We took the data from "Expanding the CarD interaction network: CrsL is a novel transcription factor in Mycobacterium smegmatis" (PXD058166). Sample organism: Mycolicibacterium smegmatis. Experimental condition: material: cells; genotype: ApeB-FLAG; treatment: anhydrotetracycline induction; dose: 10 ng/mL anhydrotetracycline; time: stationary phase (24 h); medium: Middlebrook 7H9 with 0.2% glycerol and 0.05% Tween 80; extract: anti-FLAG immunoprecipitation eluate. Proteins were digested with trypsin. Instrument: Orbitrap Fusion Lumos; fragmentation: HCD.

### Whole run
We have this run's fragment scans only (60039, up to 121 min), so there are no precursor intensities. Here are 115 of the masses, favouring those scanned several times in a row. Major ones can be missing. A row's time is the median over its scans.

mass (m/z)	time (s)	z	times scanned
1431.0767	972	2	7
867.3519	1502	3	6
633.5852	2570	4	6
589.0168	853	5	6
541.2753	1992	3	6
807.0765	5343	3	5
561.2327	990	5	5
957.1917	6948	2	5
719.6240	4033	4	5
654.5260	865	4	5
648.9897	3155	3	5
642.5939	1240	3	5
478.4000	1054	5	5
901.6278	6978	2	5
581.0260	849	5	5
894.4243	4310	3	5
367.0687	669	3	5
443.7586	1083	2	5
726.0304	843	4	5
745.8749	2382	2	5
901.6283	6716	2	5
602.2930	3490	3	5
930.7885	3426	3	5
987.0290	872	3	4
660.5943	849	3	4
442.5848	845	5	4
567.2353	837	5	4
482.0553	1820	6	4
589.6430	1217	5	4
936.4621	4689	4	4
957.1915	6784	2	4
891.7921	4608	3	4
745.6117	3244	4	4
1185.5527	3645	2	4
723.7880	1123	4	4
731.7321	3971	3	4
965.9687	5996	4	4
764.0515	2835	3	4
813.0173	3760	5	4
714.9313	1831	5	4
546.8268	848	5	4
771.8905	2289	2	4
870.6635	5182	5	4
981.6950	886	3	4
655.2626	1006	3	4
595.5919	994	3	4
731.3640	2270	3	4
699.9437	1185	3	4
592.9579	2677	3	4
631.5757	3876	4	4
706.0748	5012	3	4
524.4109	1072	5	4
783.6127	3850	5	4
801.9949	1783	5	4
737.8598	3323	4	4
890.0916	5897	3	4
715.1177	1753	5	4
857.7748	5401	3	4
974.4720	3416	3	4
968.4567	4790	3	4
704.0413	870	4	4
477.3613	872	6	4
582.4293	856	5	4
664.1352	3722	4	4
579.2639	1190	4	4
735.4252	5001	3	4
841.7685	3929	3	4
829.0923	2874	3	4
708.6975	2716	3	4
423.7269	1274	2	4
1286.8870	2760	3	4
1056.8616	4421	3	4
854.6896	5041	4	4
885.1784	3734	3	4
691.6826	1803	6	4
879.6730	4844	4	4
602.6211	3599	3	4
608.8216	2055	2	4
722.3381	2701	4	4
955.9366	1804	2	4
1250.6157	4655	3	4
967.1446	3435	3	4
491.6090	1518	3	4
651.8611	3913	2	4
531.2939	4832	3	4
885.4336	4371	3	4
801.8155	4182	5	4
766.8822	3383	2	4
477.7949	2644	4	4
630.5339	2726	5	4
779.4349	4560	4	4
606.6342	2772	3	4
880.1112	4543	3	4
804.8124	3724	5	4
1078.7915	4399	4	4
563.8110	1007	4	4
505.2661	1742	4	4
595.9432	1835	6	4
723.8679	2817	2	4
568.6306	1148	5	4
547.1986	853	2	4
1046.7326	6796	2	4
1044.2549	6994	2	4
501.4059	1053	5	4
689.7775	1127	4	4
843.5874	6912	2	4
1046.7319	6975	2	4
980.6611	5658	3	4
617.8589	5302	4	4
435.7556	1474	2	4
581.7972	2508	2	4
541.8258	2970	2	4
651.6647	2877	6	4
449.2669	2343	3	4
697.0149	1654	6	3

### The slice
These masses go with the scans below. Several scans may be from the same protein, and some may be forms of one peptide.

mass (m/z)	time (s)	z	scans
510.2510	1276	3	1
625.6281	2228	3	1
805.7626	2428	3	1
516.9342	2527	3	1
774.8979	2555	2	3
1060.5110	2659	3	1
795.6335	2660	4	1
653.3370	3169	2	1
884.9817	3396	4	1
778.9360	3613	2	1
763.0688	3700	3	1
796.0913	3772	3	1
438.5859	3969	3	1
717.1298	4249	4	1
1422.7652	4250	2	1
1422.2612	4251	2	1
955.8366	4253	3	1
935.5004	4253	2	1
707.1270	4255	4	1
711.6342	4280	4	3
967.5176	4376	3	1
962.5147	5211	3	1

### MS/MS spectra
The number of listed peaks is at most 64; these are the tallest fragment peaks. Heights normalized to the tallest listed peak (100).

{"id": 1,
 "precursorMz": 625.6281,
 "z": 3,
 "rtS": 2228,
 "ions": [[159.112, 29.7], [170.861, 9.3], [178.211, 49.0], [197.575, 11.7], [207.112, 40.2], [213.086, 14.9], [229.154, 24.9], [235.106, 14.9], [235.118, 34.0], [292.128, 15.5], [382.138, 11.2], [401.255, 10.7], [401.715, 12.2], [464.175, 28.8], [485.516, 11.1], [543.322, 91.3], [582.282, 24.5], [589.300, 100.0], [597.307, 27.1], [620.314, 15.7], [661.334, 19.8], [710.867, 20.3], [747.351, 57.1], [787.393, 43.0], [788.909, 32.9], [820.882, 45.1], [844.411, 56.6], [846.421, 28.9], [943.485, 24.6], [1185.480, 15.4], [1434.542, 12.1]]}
Call: FSFGGSDPHVADDPSLAR
Confidence: probable
Source protein: Catalase-related peroxidase (MSMEI_3620, I7FMY4)
Marked peaks: {"a2": 207.11, "internal DP": 213.09, "b2": 235.11, "internal PH": 235.12, "internal SFG": 292.13, "y5": 543.32, "y11²⁺": 589.30, "y15²⁺": 747.35, "y16²⁺": 820.88, "y8": 844.41, "y9": 943.49}

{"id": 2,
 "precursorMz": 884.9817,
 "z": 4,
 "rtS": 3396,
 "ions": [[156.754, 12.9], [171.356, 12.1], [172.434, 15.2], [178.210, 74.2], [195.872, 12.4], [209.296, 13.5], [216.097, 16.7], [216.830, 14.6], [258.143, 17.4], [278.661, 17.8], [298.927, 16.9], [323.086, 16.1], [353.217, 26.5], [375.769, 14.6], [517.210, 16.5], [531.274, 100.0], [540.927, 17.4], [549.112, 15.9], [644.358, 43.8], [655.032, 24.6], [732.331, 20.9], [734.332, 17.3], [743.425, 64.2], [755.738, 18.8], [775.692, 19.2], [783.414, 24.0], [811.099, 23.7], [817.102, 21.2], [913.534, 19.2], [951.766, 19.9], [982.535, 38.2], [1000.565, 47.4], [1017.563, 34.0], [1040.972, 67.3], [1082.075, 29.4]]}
Call: ASVNIKPLEDKILVQANEAETTTASGLVIPDTAK
Confidence: probable
Source protein: Co-chaperonin GroES (groES, A0QSS3)
Marked peaks: {"internal ASG": 216.10, "b3": 258.14, "y5": 531.27, "y6": 644.36, "b18³⁺": 655.03, "y7": 743.43, "y9": 913.53, "y10-H2O": 982.54, "y10": 1000.57, "b19²⁺": 1017.56, "b20²⁺": 1082.08}

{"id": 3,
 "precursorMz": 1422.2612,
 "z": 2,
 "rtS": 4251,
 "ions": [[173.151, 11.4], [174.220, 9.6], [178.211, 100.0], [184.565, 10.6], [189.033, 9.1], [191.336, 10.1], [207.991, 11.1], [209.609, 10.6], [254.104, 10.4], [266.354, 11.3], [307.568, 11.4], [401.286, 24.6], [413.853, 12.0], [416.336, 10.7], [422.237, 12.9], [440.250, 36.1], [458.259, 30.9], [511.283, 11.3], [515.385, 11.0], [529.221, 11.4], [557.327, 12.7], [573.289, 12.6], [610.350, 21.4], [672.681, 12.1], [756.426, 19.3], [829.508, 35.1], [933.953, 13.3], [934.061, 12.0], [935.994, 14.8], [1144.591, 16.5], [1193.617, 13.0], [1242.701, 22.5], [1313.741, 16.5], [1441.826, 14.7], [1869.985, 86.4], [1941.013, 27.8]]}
Call: TLTAAVAQFAPSEDKAANLDTIVDLLR
Confidence: probable
Source protein: Nitrilase/cyanide hydratase and apolipoprotein N-acyltransferase (MSMEG_3347, A0QXL6)
Marked peaks: {"y3": 401.29, "b5-H2O": 440.25, "b5": 458.26, "b6": 557.33, "b7-H2O": 610.35, "b8": 756.43, "y7": 829.51, "y22²⁺": 1193.62, "y11": 1242.70, "y12": 1313.74, "y13": 1441.83, "y17": 1869.99, "y18": 1941.01}

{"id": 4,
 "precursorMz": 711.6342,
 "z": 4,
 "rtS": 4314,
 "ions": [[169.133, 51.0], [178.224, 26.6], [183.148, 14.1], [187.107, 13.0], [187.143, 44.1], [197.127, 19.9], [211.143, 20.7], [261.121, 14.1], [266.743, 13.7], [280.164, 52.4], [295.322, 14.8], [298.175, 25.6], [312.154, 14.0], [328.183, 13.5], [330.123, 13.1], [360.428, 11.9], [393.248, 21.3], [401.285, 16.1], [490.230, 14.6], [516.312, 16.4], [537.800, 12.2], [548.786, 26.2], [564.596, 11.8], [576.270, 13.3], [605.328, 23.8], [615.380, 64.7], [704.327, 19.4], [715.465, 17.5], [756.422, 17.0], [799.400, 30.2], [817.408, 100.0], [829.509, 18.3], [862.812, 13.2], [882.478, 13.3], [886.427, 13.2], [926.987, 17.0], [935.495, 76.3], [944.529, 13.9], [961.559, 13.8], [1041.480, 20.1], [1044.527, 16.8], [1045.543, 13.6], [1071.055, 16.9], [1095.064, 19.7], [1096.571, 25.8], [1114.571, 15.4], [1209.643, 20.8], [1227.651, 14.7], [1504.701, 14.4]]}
The same neutral mass as scan 3, in a different charge state. Recurring here: scan 3's b8, y3 and y7.
Call: TLTAAVAQFAPSEDKAANLDTIVDLLR
Confidence: probable
Source protein: Nitrilase/cyanide hydratase and apolipoprotein N-acyltransferase (MSMEG_3347, A0QXL6)
Marked peaks: {"a2": 187.14, "b2-H2O": 197.13, "b3-H2O": 298.18, "internal IVD": 328.18, "y3": 401.29, "y4": 516.31, "y5": 615.38, "b8": 756.42, "y7": 829.51, "y17-NH3²⁺": 926.99, "y17²⁺": 935.50, "y8": 944.53}

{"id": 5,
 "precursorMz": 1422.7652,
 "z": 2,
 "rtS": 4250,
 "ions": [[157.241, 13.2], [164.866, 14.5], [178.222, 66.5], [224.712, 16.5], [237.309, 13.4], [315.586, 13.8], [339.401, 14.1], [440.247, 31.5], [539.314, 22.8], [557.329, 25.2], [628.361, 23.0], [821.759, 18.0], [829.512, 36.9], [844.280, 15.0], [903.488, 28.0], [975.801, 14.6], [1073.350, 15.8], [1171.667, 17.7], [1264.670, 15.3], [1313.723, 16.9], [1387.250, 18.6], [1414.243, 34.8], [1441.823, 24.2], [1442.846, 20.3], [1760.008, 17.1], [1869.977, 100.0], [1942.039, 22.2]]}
Call: TLTAAVAQFAPSEDKAANLDTIVDLLR with an M+1 precursor
Confidence: probable
Source protein: Nitrilase/cyanide hydratase and apolipoprotein N-acyltransferase (MSMEG_3347, A0QXL6)
Marked peaks: {"b5-H2O": 440.25, "b6-H2O": 539.31, "b6": 557.33, "b7": 628.36, "y7": 829.51, "b9": 903.49, "y10": 1171.67, "y24²⁺": 1264.67, "y12": 1313.72, "y13": 1441.82, "y17": 1869.98}

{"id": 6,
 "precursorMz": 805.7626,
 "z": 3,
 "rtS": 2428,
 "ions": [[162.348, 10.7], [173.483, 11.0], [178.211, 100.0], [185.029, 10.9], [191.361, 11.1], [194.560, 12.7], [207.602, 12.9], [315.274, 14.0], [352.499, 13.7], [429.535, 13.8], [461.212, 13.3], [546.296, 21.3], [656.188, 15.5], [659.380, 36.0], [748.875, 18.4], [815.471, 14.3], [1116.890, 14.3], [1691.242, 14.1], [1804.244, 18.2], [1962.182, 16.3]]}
Call: none found

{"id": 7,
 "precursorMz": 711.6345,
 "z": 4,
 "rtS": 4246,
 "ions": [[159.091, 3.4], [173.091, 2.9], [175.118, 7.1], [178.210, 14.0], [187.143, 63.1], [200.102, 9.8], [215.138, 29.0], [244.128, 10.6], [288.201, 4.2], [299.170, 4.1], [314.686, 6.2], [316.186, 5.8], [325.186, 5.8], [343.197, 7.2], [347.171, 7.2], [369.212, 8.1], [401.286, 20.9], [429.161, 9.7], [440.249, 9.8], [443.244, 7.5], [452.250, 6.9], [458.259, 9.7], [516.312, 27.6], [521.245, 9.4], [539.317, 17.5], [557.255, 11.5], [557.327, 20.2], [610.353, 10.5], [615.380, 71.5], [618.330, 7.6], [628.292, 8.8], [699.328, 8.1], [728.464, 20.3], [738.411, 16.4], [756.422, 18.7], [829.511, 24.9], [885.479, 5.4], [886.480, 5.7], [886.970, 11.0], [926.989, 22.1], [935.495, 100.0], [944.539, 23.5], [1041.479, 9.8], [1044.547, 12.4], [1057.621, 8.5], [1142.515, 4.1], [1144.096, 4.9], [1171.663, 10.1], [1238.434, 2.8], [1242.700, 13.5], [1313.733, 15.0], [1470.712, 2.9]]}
The same neutral mass as scan 3, in a different charge state and at about the same time. The peaks in common include scan 3's b5, b6, b8, y3, y7, y11 and y12.
Call: TLTAAVAQFAPSEDKAANLDTIVDLLR
Confidence: confident
Source protein: Nitrilase/cyanide hydratase and apolipoprotein N-acyltransferase (MSMEG_3347, A0QXL6)
Marked peaks: {"internal TA": 173.09, "y1": 175.12, "a2": 187.14, "internal AQ": 200.10, "b2": 215.14, "internal DK": 244.13, "y2": 288.20, "internal VAQ": 299.17, "b3": 316.19, "internal TAAV": 343.20, "internal AQF": 347.17, "b4-H2O": 369.21, "y3": 401.29, "internal PSED": 429.16, "b5-H2O": 440.25, "b5": 458.26, "y4": 516.31, "b6-H2O": 539.32, "internal PSEDK": 557.26, "b6": 557.33, "b7-H2O": 610.35, "y5": 615.38, "internal PSEDKA": 628.29, "y6": 728.46, "b8-H2O": 738.41, "b8": 756.42, "y7": 829.51, "b9-H2O": 885.48, "b9-H2O M+1": 886.48, "y16²⁺": 886.97, "y17-NH3²⁺": 926.99, "y17²⁺": 935.50, "y8": 944.54, "y19²⁺": 1044.55, "y9": 1057.62, "y21²⁺": 1144.10, "y10": 1171.66, "y11": 1242.70, "y12": 1313.73}

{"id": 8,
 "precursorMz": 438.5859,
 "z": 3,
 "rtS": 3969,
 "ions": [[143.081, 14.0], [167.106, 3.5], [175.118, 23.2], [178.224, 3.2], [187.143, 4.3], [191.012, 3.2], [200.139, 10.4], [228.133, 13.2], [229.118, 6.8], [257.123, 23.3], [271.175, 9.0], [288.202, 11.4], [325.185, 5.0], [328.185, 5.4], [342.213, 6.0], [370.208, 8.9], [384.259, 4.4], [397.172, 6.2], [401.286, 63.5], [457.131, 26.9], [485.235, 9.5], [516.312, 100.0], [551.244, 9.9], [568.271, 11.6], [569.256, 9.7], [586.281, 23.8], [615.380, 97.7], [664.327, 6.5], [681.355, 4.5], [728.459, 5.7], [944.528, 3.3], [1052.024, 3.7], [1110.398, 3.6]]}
Against scan 4, the neutral mass is about 1529.77 Da lighter. The peaks in common include scan 4's y3, y4 and y5.
Call: AANLDTIVDLLR
Confidence: confident
Source protein: Nitrilase/cyanide hydratase and apolipoprotein N-acyltransferase (MSMEG_3347, A0QXL6)
Marked peaks: {"b2": 143.08, "y1": 175.12, "internal NL-CO": 200.14, "internal NL": 228.13, "internal LD": 229.12, "b3": 257.12, "y2-NH3": 271.18, "y2": 288.20, "internal IVD": 328.19, "a4": 342.21, "b4": 370.21, "y3-NH3": 384.26, "y3": 401.29, "b5": 485.24, "y4": 516.31, "b6-H2O": 568.27, "b6-NH3": 569.26, "b6": 586.28, "y5": 615.38, "b7-H2O": 681.36, "y6": 728.46}

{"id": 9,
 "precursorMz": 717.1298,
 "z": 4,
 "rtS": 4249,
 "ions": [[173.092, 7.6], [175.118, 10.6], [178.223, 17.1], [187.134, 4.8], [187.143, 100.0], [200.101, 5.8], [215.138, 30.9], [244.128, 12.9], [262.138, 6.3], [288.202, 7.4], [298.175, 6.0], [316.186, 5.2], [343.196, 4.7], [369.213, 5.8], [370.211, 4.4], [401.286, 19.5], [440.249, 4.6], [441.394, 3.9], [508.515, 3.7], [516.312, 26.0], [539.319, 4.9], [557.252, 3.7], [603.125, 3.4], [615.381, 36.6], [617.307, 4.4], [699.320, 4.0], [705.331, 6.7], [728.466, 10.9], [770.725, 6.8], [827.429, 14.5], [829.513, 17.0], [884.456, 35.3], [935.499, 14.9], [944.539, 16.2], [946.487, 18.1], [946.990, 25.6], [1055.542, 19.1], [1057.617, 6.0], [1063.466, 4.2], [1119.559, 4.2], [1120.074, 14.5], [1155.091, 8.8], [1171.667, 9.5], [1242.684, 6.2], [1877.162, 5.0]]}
Compared with scan 7, the neutral mass is about 21.98 Da heavier. Shared peaks include that scan's y3, y4, y5, y6, y7, y8, y9 and y10. Shifted by that mass, divided by the ion's charge: that scan's y17²⁺ to 946.49, y19²⁺ to 1055.54, y21²⁺ to 1155.09.
Call: TLTAAVAQFAPSEDKAANLDTIVDLLR and a sodium ion in place of a proton (+21.982 Da), position not fixed by the fragments
Confidence: probable
Source protein: Nitrilase/cyanide hydratase and apolipoprotein N-acyltransferase (MSMEG_3347, A0QXL6)
Marked peaks: {"internal TA": 173.09, "y1": 175.12, "a2": 187.14, "internal AQ": 200.10, "b2": 215.14, "internal DK": 244.13, "y2": 288.20, "b3-H2O": 298.18, "b3": 316.19, "internal TAAV": 343.20, "b4-H2O": 369.21, "y3": 401.29, "b5-H2O": 440.25, "y4": 516.31, "b6-H2O": 539.32, "y5": 615.38, "y6": 728.47, "y7": 829.51, "y25³⁺": 884.46, "y8": 944.54, "y17²⁺": 946.49, "y17²⁺ M+1": 946.99, "y19²⁺": 1055.54, "y9": 1057.62, "y20²⁺": 1119.56, "y21²⁺": 1155.09, "y10": 1171.67}

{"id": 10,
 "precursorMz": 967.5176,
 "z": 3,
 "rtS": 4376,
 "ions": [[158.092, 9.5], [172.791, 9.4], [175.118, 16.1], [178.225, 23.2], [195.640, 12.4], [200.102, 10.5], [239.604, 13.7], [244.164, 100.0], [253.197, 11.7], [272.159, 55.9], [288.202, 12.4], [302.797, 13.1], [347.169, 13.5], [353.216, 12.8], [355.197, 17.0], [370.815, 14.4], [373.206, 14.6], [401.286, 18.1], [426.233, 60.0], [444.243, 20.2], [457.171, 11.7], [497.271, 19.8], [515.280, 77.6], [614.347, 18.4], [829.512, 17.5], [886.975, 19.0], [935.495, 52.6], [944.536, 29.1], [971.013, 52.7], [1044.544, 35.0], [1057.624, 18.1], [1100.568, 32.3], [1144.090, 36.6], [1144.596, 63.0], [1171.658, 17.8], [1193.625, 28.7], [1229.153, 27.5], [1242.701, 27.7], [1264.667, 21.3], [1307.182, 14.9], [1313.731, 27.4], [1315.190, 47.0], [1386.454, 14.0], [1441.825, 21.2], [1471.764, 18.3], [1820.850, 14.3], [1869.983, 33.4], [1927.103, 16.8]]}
Relative to scan 7, the neutral mass is about 57.02 Da heavier. The peaks in common include that scan's y9, y10, y11, y12, y16²⁺, y17²⁺, y19²⁺ and y21²⁺. Moved by the same mass: that scan's b2 to 272.16, b3 to 373.21, b5 to 515.28, b6 to 614.35.
Call: [Carbamidomethyl]-TLTAAVAQFAPSEDKAANLDTIVDLLR
Confidence: likely
Source protein: Nitrilase/cyanide hydratase and apolipoprotein N-acyltransferase (MSMEG_3347, A0QXL6), if the peptide is right
Marked peaks: {"y1-NH3": 158.09, "y1": 175.12, "internal AQ": 200.10, "a2": 244.16, "b2": 272.16, "y2": 288.20, "internal AQF": 347.17, "b3-H2O": 355.20, "b3": 373.21, "y3": 401.29, "b4-H2O": 426.23, "b4": 444.24, "b5-H2O": 497.27, "b5": 515.28, "b6": 614.35, "y7": 829.51, "y16²⁺": 886.98, "y17²⁺": 935.50, "y8": 944.54, "y18²⁺": 971.01, "y19²⁺": 1044.54, "y9": 1057.62, "y21²⁺": 1144.09, "y21²⁺ M+1": 1144.60, "y10": 1171.66, "y22²⁺": 1193.63, "y23²⁺": 1229.15, "y11": 1242.70, "y24²⁺": 1264.67, "b25²⁺": 1307.18, "y12": 1313.73, "y25²⁺": 1315.19, "y13": 1441.83, "y17": 1869.98}

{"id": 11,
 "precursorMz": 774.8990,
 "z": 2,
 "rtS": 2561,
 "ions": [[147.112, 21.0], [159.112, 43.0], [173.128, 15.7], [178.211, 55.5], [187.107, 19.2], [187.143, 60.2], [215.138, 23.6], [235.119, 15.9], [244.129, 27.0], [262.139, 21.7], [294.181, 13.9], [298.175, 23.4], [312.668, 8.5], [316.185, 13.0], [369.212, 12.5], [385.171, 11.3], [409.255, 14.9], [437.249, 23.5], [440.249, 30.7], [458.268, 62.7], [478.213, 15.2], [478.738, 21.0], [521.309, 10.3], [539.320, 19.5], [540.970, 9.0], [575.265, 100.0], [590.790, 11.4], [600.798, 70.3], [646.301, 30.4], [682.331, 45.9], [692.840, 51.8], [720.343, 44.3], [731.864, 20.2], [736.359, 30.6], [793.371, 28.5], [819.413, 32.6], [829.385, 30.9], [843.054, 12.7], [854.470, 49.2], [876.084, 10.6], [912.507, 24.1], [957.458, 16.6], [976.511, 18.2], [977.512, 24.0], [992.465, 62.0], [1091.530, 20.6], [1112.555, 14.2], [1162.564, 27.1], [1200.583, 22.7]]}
Call: TLTAAVAQFAPSEDK
Confidence: confident
Source protein: Nitrilase/cyanide hydratase and apolipoprotein N-acyltransferase (MSMEG_3347, A0QXL6)
Marked peaks: {"y1": 147.11, "a2": 187.14, "b2": 215.14, "y2-H2O": 244.13, "y2": 262.14, "b3-H2O": 298.18, "b3": 316.19, "b4-H2O": 369.21, "internal APSE": 385.17, "b5-H2O": 440.25, "y4": 478.21, "b6-H2O": 539.32, "y5": 575.27, "y6": 646.30, "y7": 793.37, "y9": 992.47, "y10": 1091.53, "y11": 1162.56}

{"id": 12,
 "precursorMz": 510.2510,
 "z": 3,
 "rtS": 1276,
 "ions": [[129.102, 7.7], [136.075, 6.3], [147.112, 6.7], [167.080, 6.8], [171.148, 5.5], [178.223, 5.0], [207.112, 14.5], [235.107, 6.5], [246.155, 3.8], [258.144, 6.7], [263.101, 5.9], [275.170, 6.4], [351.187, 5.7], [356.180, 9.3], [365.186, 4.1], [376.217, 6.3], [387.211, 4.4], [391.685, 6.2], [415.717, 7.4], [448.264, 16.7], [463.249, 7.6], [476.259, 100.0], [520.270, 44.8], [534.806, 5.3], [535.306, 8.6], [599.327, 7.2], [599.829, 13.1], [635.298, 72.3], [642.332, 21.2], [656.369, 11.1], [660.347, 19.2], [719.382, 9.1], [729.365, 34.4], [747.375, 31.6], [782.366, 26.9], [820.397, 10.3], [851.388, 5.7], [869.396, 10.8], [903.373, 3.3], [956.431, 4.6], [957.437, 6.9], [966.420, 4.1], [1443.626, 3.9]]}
Call: RFTAPSSFDGSTQK
Confidence: confident
Source protein: DUF4878 domain-containing protein (MSMEI_0737, I7FWX6)
Marked peaks: {"y1-H2O": 129.10, "y1": 147.11, "internal SF-CO": 207.11, "internal SF": 235.11, "y2-NH3": 258.14, "internal FD": 263.10, "y2": 275.17, "b7-H2O²⁺": 365.19, "y3": 376.22, "b3-H2O": 387.21, "y7²⁺": 391.69, "a4": 448.26, "y4": 463.25, "b4": 476.26, "y5": 520.27, "y6": 635.30, "b6-H2O": 642.33, "b6": 660.35, "a7": 719.38, "b7-H2O": 729.37, "b7": 747.38, "y7": 782.37, "y8-H2O": 851.39, "y8": 869.40, "y9": 956.43}

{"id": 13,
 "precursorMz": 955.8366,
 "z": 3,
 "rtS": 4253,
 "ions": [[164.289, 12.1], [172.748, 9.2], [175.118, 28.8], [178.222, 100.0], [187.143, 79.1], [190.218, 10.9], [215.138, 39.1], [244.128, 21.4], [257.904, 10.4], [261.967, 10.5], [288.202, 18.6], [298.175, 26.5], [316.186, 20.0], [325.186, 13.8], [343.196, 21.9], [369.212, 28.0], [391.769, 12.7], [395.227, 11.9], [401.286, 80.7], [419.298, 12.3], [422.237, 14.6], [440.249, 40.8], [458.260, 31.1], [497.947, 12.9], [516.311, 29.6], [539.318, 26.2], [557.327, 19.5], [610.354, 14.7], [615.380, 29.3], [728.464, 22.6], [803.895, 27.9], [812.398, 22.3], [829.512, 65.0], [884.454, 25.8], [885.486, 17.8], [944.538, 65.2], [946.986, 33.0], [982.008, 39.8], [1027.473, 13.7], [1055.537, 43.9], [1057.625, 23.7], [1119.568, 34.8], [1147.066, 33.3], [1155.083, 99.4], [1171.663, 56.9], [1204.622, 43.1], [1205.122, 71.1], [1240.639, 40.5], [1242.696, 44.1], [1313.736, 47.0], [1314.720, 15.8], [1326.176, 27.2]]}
The same neutral mass as scan 9, at another charge and at about the same time. The peaks in common include that scan's y7, y8, y9, y10, y19²⁺, y20²⁺, y21²⁺ and y25³⁺.
Call: TLTAAVAQFAPSEDKAANLDTIVDLLR and a sodium ion in place of a proton (+21.982 Da), position not fixed by the fragments
Confidence: probable
Source protein: Nitrilase/cyanide hydratase and apolipoprotein N-acyltransferase (MSMEG_3347, A0QXL6)
Marked peaks: {"y1": 175.12, "a2": 187.14, "b2": 215.14, "internal DK": 244.13, "y2": 288.20, "b3-H2O": 298.18, "b3": 316.19, "internal TAAV": 343.20, "b4-H2O": 369.21, "y3": 401.29, "b5-H2O": 440.25, "b5": 458.26, "y4": 516.31, "b6-H2O": 539.32, "b6": 557.33, "b7-H2O": 610.35, "y5": 615.38, "y6": 728.46, "b16-NH3²⁺": 803.90, "b16²⁺": 812.40, "y7": 829.51, "y25³⁺": 884.45, "b9-H2O": 885.49, "y8": 944.54, "y18²⁺": 982.01, "y19²⁺": 1055.54, "y9": 1057.63, "y20²⁺": 1119.57, "y21²⁺": 1155.08, "y10": 1171.66, "y22²⁺": 1204.62, "y22²⁺ M+1": 1205.12, "y11": 1242.70, "y12": 1313.74, "y25²⁺": 1326.18}

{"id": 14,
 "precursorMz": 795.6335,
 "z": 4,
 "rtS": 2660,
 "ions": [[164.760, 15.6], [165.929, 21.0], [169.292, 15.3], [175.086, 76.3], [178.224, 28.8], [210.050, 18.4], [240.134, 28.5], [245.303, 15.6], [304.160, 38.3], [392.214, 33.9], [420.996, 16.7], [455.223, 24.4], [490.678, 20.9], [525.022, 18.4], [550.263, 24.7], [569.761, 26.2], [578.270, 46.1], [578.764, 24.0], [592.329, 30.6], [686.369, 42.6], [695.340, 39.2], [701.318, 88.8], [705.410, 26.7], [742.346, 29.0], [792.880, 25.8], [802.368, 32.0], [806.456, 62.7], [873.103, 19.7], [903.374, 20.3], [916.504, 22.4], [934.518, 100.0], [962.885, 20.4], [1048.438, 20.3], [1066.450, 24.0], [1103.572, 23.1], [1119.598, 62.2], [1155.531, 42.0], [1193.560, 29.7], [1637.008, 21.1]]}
Call: VTLSSEHEPATEVFGLPTEPGQATPQGDER
Confidence: possible
Source protein: DUF4878 domain-containing protein (MSMEI_0737, I7FWX6), if the peptide is right
Marked peaks: {"y2": 304.16, "internal PGQAT": 455.22, "y11-NH3²⁺": 569.76, "y11²⁺": 578.27, "y6": 701.32, "b15²⁺": 792.88, "y7": 802.37, "y11": 1155.53}

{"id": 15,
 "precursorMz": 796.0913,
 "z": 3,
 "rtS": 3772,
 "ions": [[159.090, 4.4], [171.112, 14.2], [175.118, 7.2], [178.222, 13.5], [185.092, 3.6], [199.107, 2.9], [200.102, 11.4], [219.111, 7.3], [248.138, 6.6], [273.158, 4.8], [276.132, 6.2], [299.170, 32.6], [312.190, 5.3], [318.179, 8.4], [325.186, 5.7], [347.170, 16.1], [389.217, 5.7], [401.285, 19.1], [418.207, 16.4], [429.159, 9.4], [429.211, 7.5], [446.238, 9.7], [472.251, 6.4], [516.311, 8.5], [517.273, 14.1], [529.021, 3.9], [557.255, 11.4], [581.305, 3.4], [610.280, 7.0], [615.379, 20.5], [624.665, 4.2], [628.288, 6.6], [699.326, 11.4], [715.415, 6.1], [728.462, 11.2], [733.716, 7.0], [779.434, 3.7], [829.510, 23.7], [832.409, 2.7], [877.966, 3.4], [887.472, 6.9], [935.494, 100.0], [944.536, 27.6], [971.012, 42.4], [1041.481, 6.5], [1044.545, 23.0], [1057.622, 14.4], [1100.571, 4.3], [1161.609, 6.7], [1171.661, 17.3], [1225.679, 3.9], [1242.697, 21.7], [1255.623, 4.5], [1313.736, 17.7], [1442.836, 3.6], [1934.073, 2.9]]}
Compared with scan 4, this peptide measures about 457.26 Da lighter. Shared peaks include scan 4's y3, y4, y5, y7, y8 and y17²⁺. Moved by the same mass: that scan's b8 to 299.17 (b3 here).
Call: VAQFAPSEDKAANLDTIVDLLR
Confidence: confident
Source protein: Nitrilase/cyanide hydratase and apolipoprotein N-acyltransferase (MSMEG_3347, A0QXL6)
Marked peaks: {"b2": 171.11, "y1": 175.12, "internal PS": 185.09, "internal AQ": 200.10, "internal FA": 219.11, "internal QF-CO": 248.14, "internal QF": 276.13, "b3": 299.17, "internal AQF": 347.17, "y3": 401.29, "internal AQFA": 418.21, "internal PSED": 429.16, "b4-NH3": 429.21, "b4": 446.24, "y4": 516.31, "b5": 517.27, "internal PSEDK": 557.26, "y5": 615.38, "internal PSEDKA": 628.29, "y6": 728.46, "y7": 829.51, "y16-H2O²⁺": 877.97, "y17²⁺": 935.49, "y8": 944.54, "y18²⁺": 971.01, "y19²⁺": 1044.55, "y9": 1057.62, "y10": 1171.66, "y11-NH3": 1225.68, "y11": 1242.70, "y12": 1313.74}

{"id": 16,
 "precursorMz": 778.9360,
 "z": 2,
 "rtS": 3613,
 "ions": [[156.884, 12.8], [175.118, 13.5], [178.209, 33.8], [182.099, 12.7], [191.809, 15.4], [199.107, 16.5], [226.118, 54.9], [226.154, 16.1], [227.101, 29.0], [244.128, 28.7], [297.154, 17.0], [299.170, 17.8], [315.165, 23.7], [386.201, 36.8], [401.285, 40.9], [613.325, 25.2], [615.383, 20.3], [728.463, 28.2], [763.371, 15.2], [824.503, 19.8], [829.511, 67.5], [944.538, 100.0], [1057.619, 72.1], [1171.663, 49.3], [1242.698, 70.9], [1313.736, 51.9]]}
Compared with scan 8, the neutral mass is about 243.12 Da heavier. The peaks in common include scan 8's y1, y3, y5 and y6. Moved by the same mass: that scan's b2 to 386.20 (b4 here), b4 to 613.33 (b6 here).
Call: DKAANLDTIVDLLR
Confidence: confident
Source protein: Nitrilase/cyanide hydratase and apolipoprotein N-acyltransferase (MSMEG_3347, A0QXL6)
Marked peaks: {"y1": 175.12, "b2-H2O": 226.12, "b2-NH3": 227.10, "b2": 244.13, "b3-H2O": 297.15, "internal ANL": 299.17, "b3": 315.17, "b4": 386.20, "y3": 401.29, "b6": 613.33, "y5": 615.38, "y6": 728.46, "y7": 829.51, "y8": 944.54, "y9": 1057.62, "y10": 1171.66, "y11": 1242.70, "y12": 1313.74}

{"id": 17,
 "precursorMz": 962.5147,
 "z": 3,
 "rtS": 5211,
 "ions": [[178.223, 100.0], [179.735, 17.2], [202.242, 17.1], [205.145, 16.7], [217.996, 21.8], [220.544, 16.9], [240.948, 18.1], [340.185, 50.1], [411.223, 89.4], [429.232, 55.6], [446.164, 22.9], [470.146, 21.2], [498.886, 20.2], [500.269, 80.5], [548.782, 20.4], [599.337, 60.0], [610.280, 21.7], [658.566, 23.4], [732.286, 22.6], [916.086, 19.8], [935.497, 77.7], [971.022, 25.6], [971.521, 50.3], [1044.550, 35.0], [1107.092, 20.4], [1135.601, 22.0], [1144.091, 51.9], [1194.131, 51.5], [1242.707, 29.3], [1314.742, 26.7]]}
Relative to scan 7, this peptide measures about 42.01 Da heavier. Recurring here: that scan's y11, y17²⁺, y19²⁺ and y21²⁺. Shifted by that mass: scan 7's b5 to 500.27, b6 to 599.34.
Call: [Acetyl]-TLTAAVAQFAPSEDKAANLDTIVDLLR
Confidence: probable
Source protein: Nitrilase/cyanide hydratase and apolipoprotein N-acyltransferase (MSMEG_3347, A0QXL6)
Marked peaks: {"b3-H2O": 340.19, "b4-H2O": 411.22, "b4": 429.23, "b5": 500.27, "b6": 599.34, "y17²⁺": 935.50, "y18²⁺": 971.02, "y18²⁺ M+1": 971.52, "y19²⁺": 1044.55, "y21²⁺": 1144.09, "y11": 1242.71}

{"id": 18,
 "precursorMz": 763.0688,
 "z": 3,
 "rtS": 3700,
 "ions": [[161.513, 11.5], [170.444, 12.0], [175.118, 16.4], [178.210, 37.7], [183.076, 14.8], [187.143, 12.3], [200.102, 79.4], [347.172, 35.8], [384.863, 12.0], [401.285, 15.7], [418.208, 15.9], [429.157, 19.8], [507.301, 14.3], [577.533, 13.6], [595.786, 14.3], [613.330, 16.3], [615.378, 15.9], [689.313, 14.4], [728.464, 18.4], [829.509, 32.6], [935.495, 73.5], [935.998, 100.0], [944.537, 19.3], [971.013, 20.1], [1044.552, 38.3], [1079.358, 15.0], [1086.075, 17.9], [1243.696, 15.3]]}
Relative to scan 15, this peptide measures about 99.07 Da lighter. Shared peaks include scan 15's y3, y5, y6, y7, y8, y17²⁺, y18²⁺ and y19²⁺. Moved by the same mass: that scan's b3 to 200.10 (b2 here), b4 to 347.17 (b3 here), b5 to 418.21 (b4 here).
Call: AQFAPSEDKAANLDTIVDLLR
Confidence: probable
Source protein: Nitrilase/cyanide hydratase and apolipoprotein N-acyltransferase (MSMEG_3347, A0QXL6)
Marked peaks: {"y1": 175.12, "b2-NH3": 183.08, "b2": 200.10, "b3": 347.17, "y3": 401.29, "b4": 418.21, "internal PSED": 429.16, "y5": 615.38, "y6": 728.46, "y7": 829.51, "y17²⁺": 935.50, "y17²⁺ M+1": 936.00, "y8": 944.54, "y18²⁺": 971.01, "y19²⁺": 1044.55}

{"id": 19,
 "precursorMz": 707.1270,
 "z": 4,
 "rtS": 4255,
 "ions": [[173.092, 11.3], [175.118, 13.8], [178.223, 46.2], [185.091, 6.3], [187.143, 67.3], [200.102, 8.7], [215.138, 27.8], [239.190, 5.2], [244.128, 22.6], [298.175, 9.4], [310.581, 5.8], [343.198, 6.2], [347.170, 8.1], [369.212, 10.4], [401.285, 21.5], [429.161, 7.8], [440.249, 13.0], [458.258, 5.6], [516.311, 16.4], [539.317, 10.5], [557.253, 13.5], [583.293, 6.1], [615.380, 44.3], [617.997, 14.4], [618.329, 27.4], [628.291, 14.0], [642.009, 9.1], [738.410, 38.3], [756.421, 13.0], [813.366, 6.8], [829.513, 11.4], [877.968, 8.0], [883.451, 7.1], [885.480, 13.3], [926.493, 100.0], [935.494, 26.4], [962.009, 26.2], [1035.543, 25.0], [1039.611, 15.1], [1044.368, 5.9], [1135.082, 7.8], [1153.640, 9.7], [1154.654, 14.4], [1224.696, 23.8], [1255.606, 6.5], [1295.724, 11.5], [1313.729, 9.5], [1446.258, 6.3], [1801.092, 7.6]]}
Compared with scan 4, the neutral mass is about 18.03 Da lighter. The peaks in common include scan 4's b8, y3, y4, y5 and y7. Shifted by that mass, divided by the ion's charge: scan 4's y17²⁺ to 926.49.
Call: TLTAAVAQFAPSEDKAANLD[Dehydrated]TIVDLLR
Confidence: probable
Source protein: Nitrilase/cyanide hydratase and apolipoprotein N-acyltransferase (MSMEG_3347, A0QXL6)
Marked peaks: {"internal TA": 173.09, "y1": 175.12, "internal PS": 185.09, "a2": 187.14, "internal AQ": 200.10, "b2": 215.14, "internal DK": 244.13, "b3-H2O": 298.18, "internal TAAV": 343.20, "internal AQF": 347.17, "b4-H2O": 369.21, "y3": 401.29, "internal PSED": 429.16, "b5-H2O": 440.25, "b5": 458.26, "y4": 516.31, "b6-H2O": 539.32, "internal PSEDK": 557.25, "y5": 615.38, "y17³⁺": 618.00, "y17³⁺ M+1": 618.33, "internal PSEDKA": 628.29, "b8-H2O": 738.41, "b8": 756.42, "y7": 829.51, "y16²⁺": 877.97, "b9-H2O": 885.48, "y17²⁺": 926.49, "y18²⁺": 962.01, "y19²⁺": 1035.54, "y9": 1039.61, "y21²⁺": 1135.08, "y10": 1153.64, "y11": 1224.70, "y12": 1295.72}

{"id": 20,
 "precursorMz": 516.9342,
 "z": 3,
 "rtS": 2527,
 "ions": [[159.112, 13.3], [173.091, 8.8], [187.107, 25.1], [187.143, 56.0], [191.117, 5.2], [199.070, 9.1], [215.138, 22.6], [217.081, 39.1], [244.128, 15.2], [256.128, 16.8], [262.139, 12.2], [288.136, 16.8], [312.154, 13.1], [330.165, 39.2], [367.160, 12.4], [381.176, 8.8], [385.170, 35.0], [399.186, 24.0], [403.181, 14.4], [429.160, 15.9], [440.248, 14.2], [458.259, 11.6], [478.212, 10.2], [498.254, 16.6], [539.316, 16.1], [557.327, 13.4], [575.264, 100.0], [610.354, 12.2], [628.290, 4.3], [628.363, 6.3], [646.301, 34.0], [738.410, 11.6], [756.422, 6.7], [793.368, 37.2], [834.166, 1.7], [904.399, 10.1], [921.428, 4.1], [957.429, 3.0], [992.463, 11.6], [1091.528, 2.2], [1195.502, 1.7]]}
The same neutral mass as scan 11, at another charge. Recurring here: that scan's b2, y2, y4, y5, y6, y7, y9 and y10.
Call: TLTAAVAQFAPSEDK
Confidence: confident
Source protein: Nitrilase/cyanide hydratase and apolipoprotein N-acyltransferase (MSMEG_3347, A0QXL6)
Marked peaks: {"internal TA": 173.09, "a2": 187.14, "internal SE-H2O": 199.07, "b2": 215.14, "internal SE": 217.08, "y2-H2O": 244.13, "internal APS": 256.13, "y2": 262.14, "y5²⁺": 288.14, "internal APSE": 385.17, "internal PSED": 429.16, "b5-H2O": 440.25, "b5": 458.26, "y4": 478.21, "b6-H2O": 539.32, "b6": 557.33, "y5": 575.26, "b7-H2O": 610.35, "y6-H2O": 628.29, "b7": 628.36, "y6": 646.30, "b8-H2O": 738.41, "b8": 756.42, "y7": 793.37, "y8-NH3": 904.40, "y8": 921.43, "y9": 992.46, "y10": 1091.53}

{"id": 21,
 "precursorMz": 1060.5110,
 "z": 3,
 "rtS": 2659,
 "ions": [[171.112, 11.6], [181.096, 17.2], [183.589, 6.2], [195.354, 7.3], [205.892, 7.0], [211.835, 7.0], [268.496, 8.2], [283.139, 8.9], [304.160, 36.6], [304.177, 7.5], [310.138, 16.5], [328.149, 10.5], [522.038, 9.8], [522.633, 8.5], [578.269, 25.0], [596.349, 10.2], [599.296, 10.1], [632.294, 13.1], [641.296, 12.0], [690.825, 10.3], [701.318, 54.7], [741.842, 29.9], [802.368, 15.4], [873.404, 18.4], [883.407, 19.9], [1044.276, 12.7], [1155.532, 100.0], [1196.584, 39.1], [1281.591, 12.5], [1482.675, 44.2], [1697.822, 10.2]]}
Call: VTLSSEHEPATEVFGLPTEPGQATPQGDER
Confidence: probable
Source protein: DUF4878 domain-containing protein (MSMEI_0737, I7FWX6)
Marked peaks: {"internal GL": 171.11, "internal PGQ": 283.14, "y2": 304.16, "internal PTE-H2O": 310.14, "internal PTE": 328.15, "y11²⁺": 578.27, "b6-H2O": 599.30, "b12-H2O²⁺": 632.29, "b12²⁺": 641.30, "b13²⁺": 690.83, "y6": 701.32, "y14²⁺": 741.84, "y7": 802.37, "y8": 873.40, "b8": 883.41, "y11": 1155.53, "b12": 1281.59, "y14": 1482.68, "b16": 1697.82}

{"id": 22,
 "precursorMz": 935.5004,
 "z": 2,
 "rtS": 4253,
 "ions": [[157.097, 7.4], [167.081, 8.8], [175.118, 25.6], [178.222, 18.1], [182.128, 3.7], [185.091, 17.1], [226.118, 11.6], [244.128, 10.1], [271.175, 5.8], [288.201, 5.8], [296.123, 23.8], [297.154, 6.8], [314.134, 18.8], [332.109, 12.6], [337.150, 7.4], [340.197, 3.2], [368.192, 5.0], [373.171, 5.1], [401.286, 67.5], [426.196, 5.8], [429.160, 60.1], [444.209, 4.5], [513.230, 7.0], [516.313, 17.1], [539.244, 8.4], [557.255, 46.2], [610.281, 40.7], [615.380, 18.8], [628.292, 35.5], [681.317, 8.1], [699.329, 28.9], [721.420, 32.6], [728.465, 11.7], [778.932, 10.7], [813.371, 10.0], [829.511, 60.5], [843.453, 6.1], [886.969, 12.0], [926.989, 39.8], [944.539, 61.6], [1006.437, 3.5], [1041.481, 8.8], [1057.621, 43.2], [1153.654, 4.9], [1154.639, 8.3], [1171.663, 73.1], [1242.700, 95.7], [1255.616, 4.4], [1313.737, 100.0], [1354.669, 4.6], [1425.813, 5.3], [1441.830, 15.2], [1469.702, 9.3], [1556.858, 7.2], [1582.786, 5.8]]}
Compared with scan 16, this peptide measures about 313.13 Da heavier. Shared peaks include scan 16's y5, y6, y7, y8, y9, y10, y11 and y12. Moved by the same mass: that scan's b2 to 557.26 (b5 here), b3 to 628.29 (b6 here), b4 to 699.33 (b7 here).
Call: PSEDKAANLDTIVDLLR
Confidence: confident
Source protein: Nitrilase/cyanide hydratase and apolipoprotein N-acyltransferase (MSMEG_3347, A0QXL6)
Marked peaks: {"a2": 157.10, "b2-H2O": 167.08, "y1": 175.12, "b2": 185.09, "internal DK": 244.13, "y2-NH3": 271.18, "y2": 288.20, "b3-H2O": 296.12, "b3": 314.13, "internal SED": 332.11, "internal EDK": 373.17, "y3": 401.29, "b4": 429.16, "internal EDKA": 444.21, "y4": 516.31, "b5-H2O": 539.24, "b5": 557.26, "b6-H2O": 610.28, "y5": 615.38, "b6": 628.29, "b7-H2O": 681.32, "b7": 699.33, "y13²⁺": 721.42, "y6": 728.47, "y14²⁺": 778.93, "b8": 813.37, "y7": 829.51, "y15²⁺": 843.45, "y16²⁺": 886.97, "p-NH3²⁺": 926.99, "y8": 944.54, "b10": 1041.48, "y9": 1057.62, "y10-H2O": 1153.65, "y10-NH3": 1154.64, "y10": 1171.66, "y11": 1242.70, "b12": 1255.62, "y12": 1313.74, "b13": 1354.67, "y13": 1441.83, "b14": 1469.70, "y14": 1556.86, "b15": 1582.79}

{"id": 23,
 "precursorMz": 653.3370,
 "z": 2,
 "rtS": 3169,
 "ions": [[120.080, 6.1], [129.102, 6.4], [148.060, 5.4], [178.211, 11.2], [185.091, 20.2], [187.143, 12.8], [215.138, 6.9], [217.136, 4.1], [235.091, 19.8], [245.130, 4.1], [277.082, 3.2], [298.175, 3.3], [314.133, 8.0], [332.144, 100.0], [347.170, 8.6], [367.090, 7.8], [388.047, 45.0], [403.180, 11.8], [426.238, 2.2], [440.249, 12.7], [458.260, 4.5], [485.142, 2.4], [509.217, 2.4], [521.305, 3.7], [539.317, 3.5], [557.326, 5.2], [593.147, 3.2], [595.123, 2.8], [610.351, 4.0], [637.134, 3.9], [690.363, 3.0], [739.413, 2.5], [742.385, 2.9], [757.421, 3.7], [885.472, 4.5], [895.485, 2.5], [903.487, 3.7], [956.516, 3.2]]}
Compared with scan 20, this peptide measures about 243.12 Da lighter. Recurring here: that scan's b2, b5 and b6. Moved by the same mass: scan 20's y4 to 235.09 (y2 here), y5 to 332.14 (y3 here), y6 to 403.18 (y4 here).
Call: TLTAAVAQFAPSE
Confidence: confident
Source protein: Nitrilase/cyanide hydratase and apolipoprotein N-acyltransferase (MSMEG_3347, A0QXL6)
Marked peaks: {"imm. F": 120.08, "y1": 148.06, "internal PS": 185.09, "a2": 187.14, "b2": 215.14, "y2": 235.09, "b3-H2O": 298.18, "y3-H2O": 314.13, "y3": 332.14, "internal AQF": 347.17, "y4": 403.18, "b5-H2O": 440.25, "b5": 458.26, "b6-H2O": 539.32, "b6": 557.33, "b7-H2O": 610.35, "b9-H2O": 885.47, "b9": 903.49, "b10-H2O": 956.52}

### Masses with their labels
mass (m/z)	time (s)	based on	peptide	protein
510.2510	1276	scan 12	RFTAPSSFDGSTQK	DUF4878 domain-containing protein (I7FWX6)
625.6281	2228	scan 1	FSFGGSDPHVADDPSLAR	Catalase-related peroxidase (I7FMY4)
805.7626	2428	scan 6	no label	-
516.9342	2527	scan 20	TLTAAVAQFAPSEDK	Nitrilase/cyanide hydratase and apolipoprotein N-acyltransferase (A0QXL6)
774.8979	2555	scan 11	TLTAAVAQFAPSEDK	Nitrilase/cyanide hydratase and apolipoprotein N-acyltransferase (A0QXL6)
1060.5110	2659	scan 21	VTLSSEHEPATEVFGLPTEPGQATPQGDER	DUF4878 domain-containing protein (I7FWX6)
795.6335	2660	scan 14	VTLSSEHEPATEVFGLPTEPGQATPQGDER (uncertain)	DUF4878 domain-containing protein (I7FWX6), if the peptide is right
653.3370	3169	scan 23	TLTAAVAQFAPSE	Nitrilase/cyanide hydratase and apolipoprotein N-acyltransferase (A0QXL6)
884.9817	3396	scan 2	ASVNIKPLEDKILVQANEAETTTASGLVIPDTAK	groES
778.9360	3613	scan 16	DKAANLDTIVDLLR	Nitrilase/cyanide hydratase and apolipoprotein N-acyltransferase (A0QXL6)
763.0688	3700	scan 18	AQFAPSEDKAANLDTIVDLLR	Nitrilase/cyanide hydratase and apolipoprotein N-acyltransferase (A0QXL6)
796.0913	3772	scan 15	VAQFAPSEDKAANLDTIVDLLR	Nitrilase/cyanide hydratase and apolipoprotein N-acyltransferase (A0QXL6)
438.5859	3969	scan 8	AANLDTIVDLLR	Nitrilase/cyanide hydratase and apolipoprotein N-acyltransferase (A0QXL6)
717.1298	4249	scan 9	TLTAAVAQFAPSEDKAANLDTIVDLLR and a sodium ion in place of a proton (+21.982 Da), position not fixed by the fragments	Nitrilase/cyanide hydratase and apolipoprotein N-acyltransferase (A0QXL6)
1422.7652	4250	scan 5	TLTAAVAQFAPSEDKAANLDTIVDLLR with an M+1 precursor	Nitrilase/cyanide hydratase and apolipoprotein N-acyltransferase (A0QXL6)
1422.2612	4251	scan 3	TLTAAVAQFAPSEDKAANLDTIVDLLR	Nitrilase/cyanide hydratase and apolipoprotein N-acyltransferase (A0QXL6)
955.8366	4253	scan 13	TLTAAVAQFAPSEDKAANLDTIVDLLR with a sodium ion in place of a proton (+21.982 Da) (unlocalised)	Nitrilase/cyanide hydratase and apolipoprotein N-acyltransferase (A0QXL6)
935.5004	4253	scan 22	PSEDKAANLDTIVDLLR	Nitrilase/cyanide hydratase and apolipoprotein N-acyltransferase (A0QXL6)
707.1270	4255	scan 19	TLTAAVAQFAPSEDKAANLD[Dehydrated]TIVDLLR	Nitrilase/cyanide hydratase and apolipoprotein N-acyltransferase (A0QXL6)
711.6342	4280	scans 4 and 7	TLTAAVAQFAPSEDKAANLDTIVDLLR	Nitrilase/cyanide hydratase and apolipoprotein N-acyltransferase (A0QXL6)
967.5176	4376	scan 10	[Carbamidomethyl]-TLTAAVAQFAPSEDKAANLDTIVDLLR (uncertain)	Nitrilase/cyanide hydratase and apolipoprotein N-acyltransferase (A0QXL6), if the peptide is right
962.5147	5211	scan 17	[Acetyl]-TLTAAVAQFAPSEDKAANLDTIVDLLR	Nitrilase/cyanide hydratase and apolipoprotein N-acyltransferase (A0QXL6)

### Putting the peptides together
- Scans 3, 4, 5, 7, 8, 9, 11, 13, 15, 16, 17, 18, 19, 20, 22 and 23: 8 peptides of Nitrilase/cyanide hydratase and apolipoprotein N-acyltransferase (MSMEG_3347, A0QXL6). These scans cover residues 2-28 of its 265 residues. Scan 10 may belong here too.
- Scans 12 and 21: 2 peptides of DUF4878 domain-containing protein (MSMEI_0737, I7FWX6). These scans cover residues 33-76 of its 266 residues. Scan 14 may belong here too.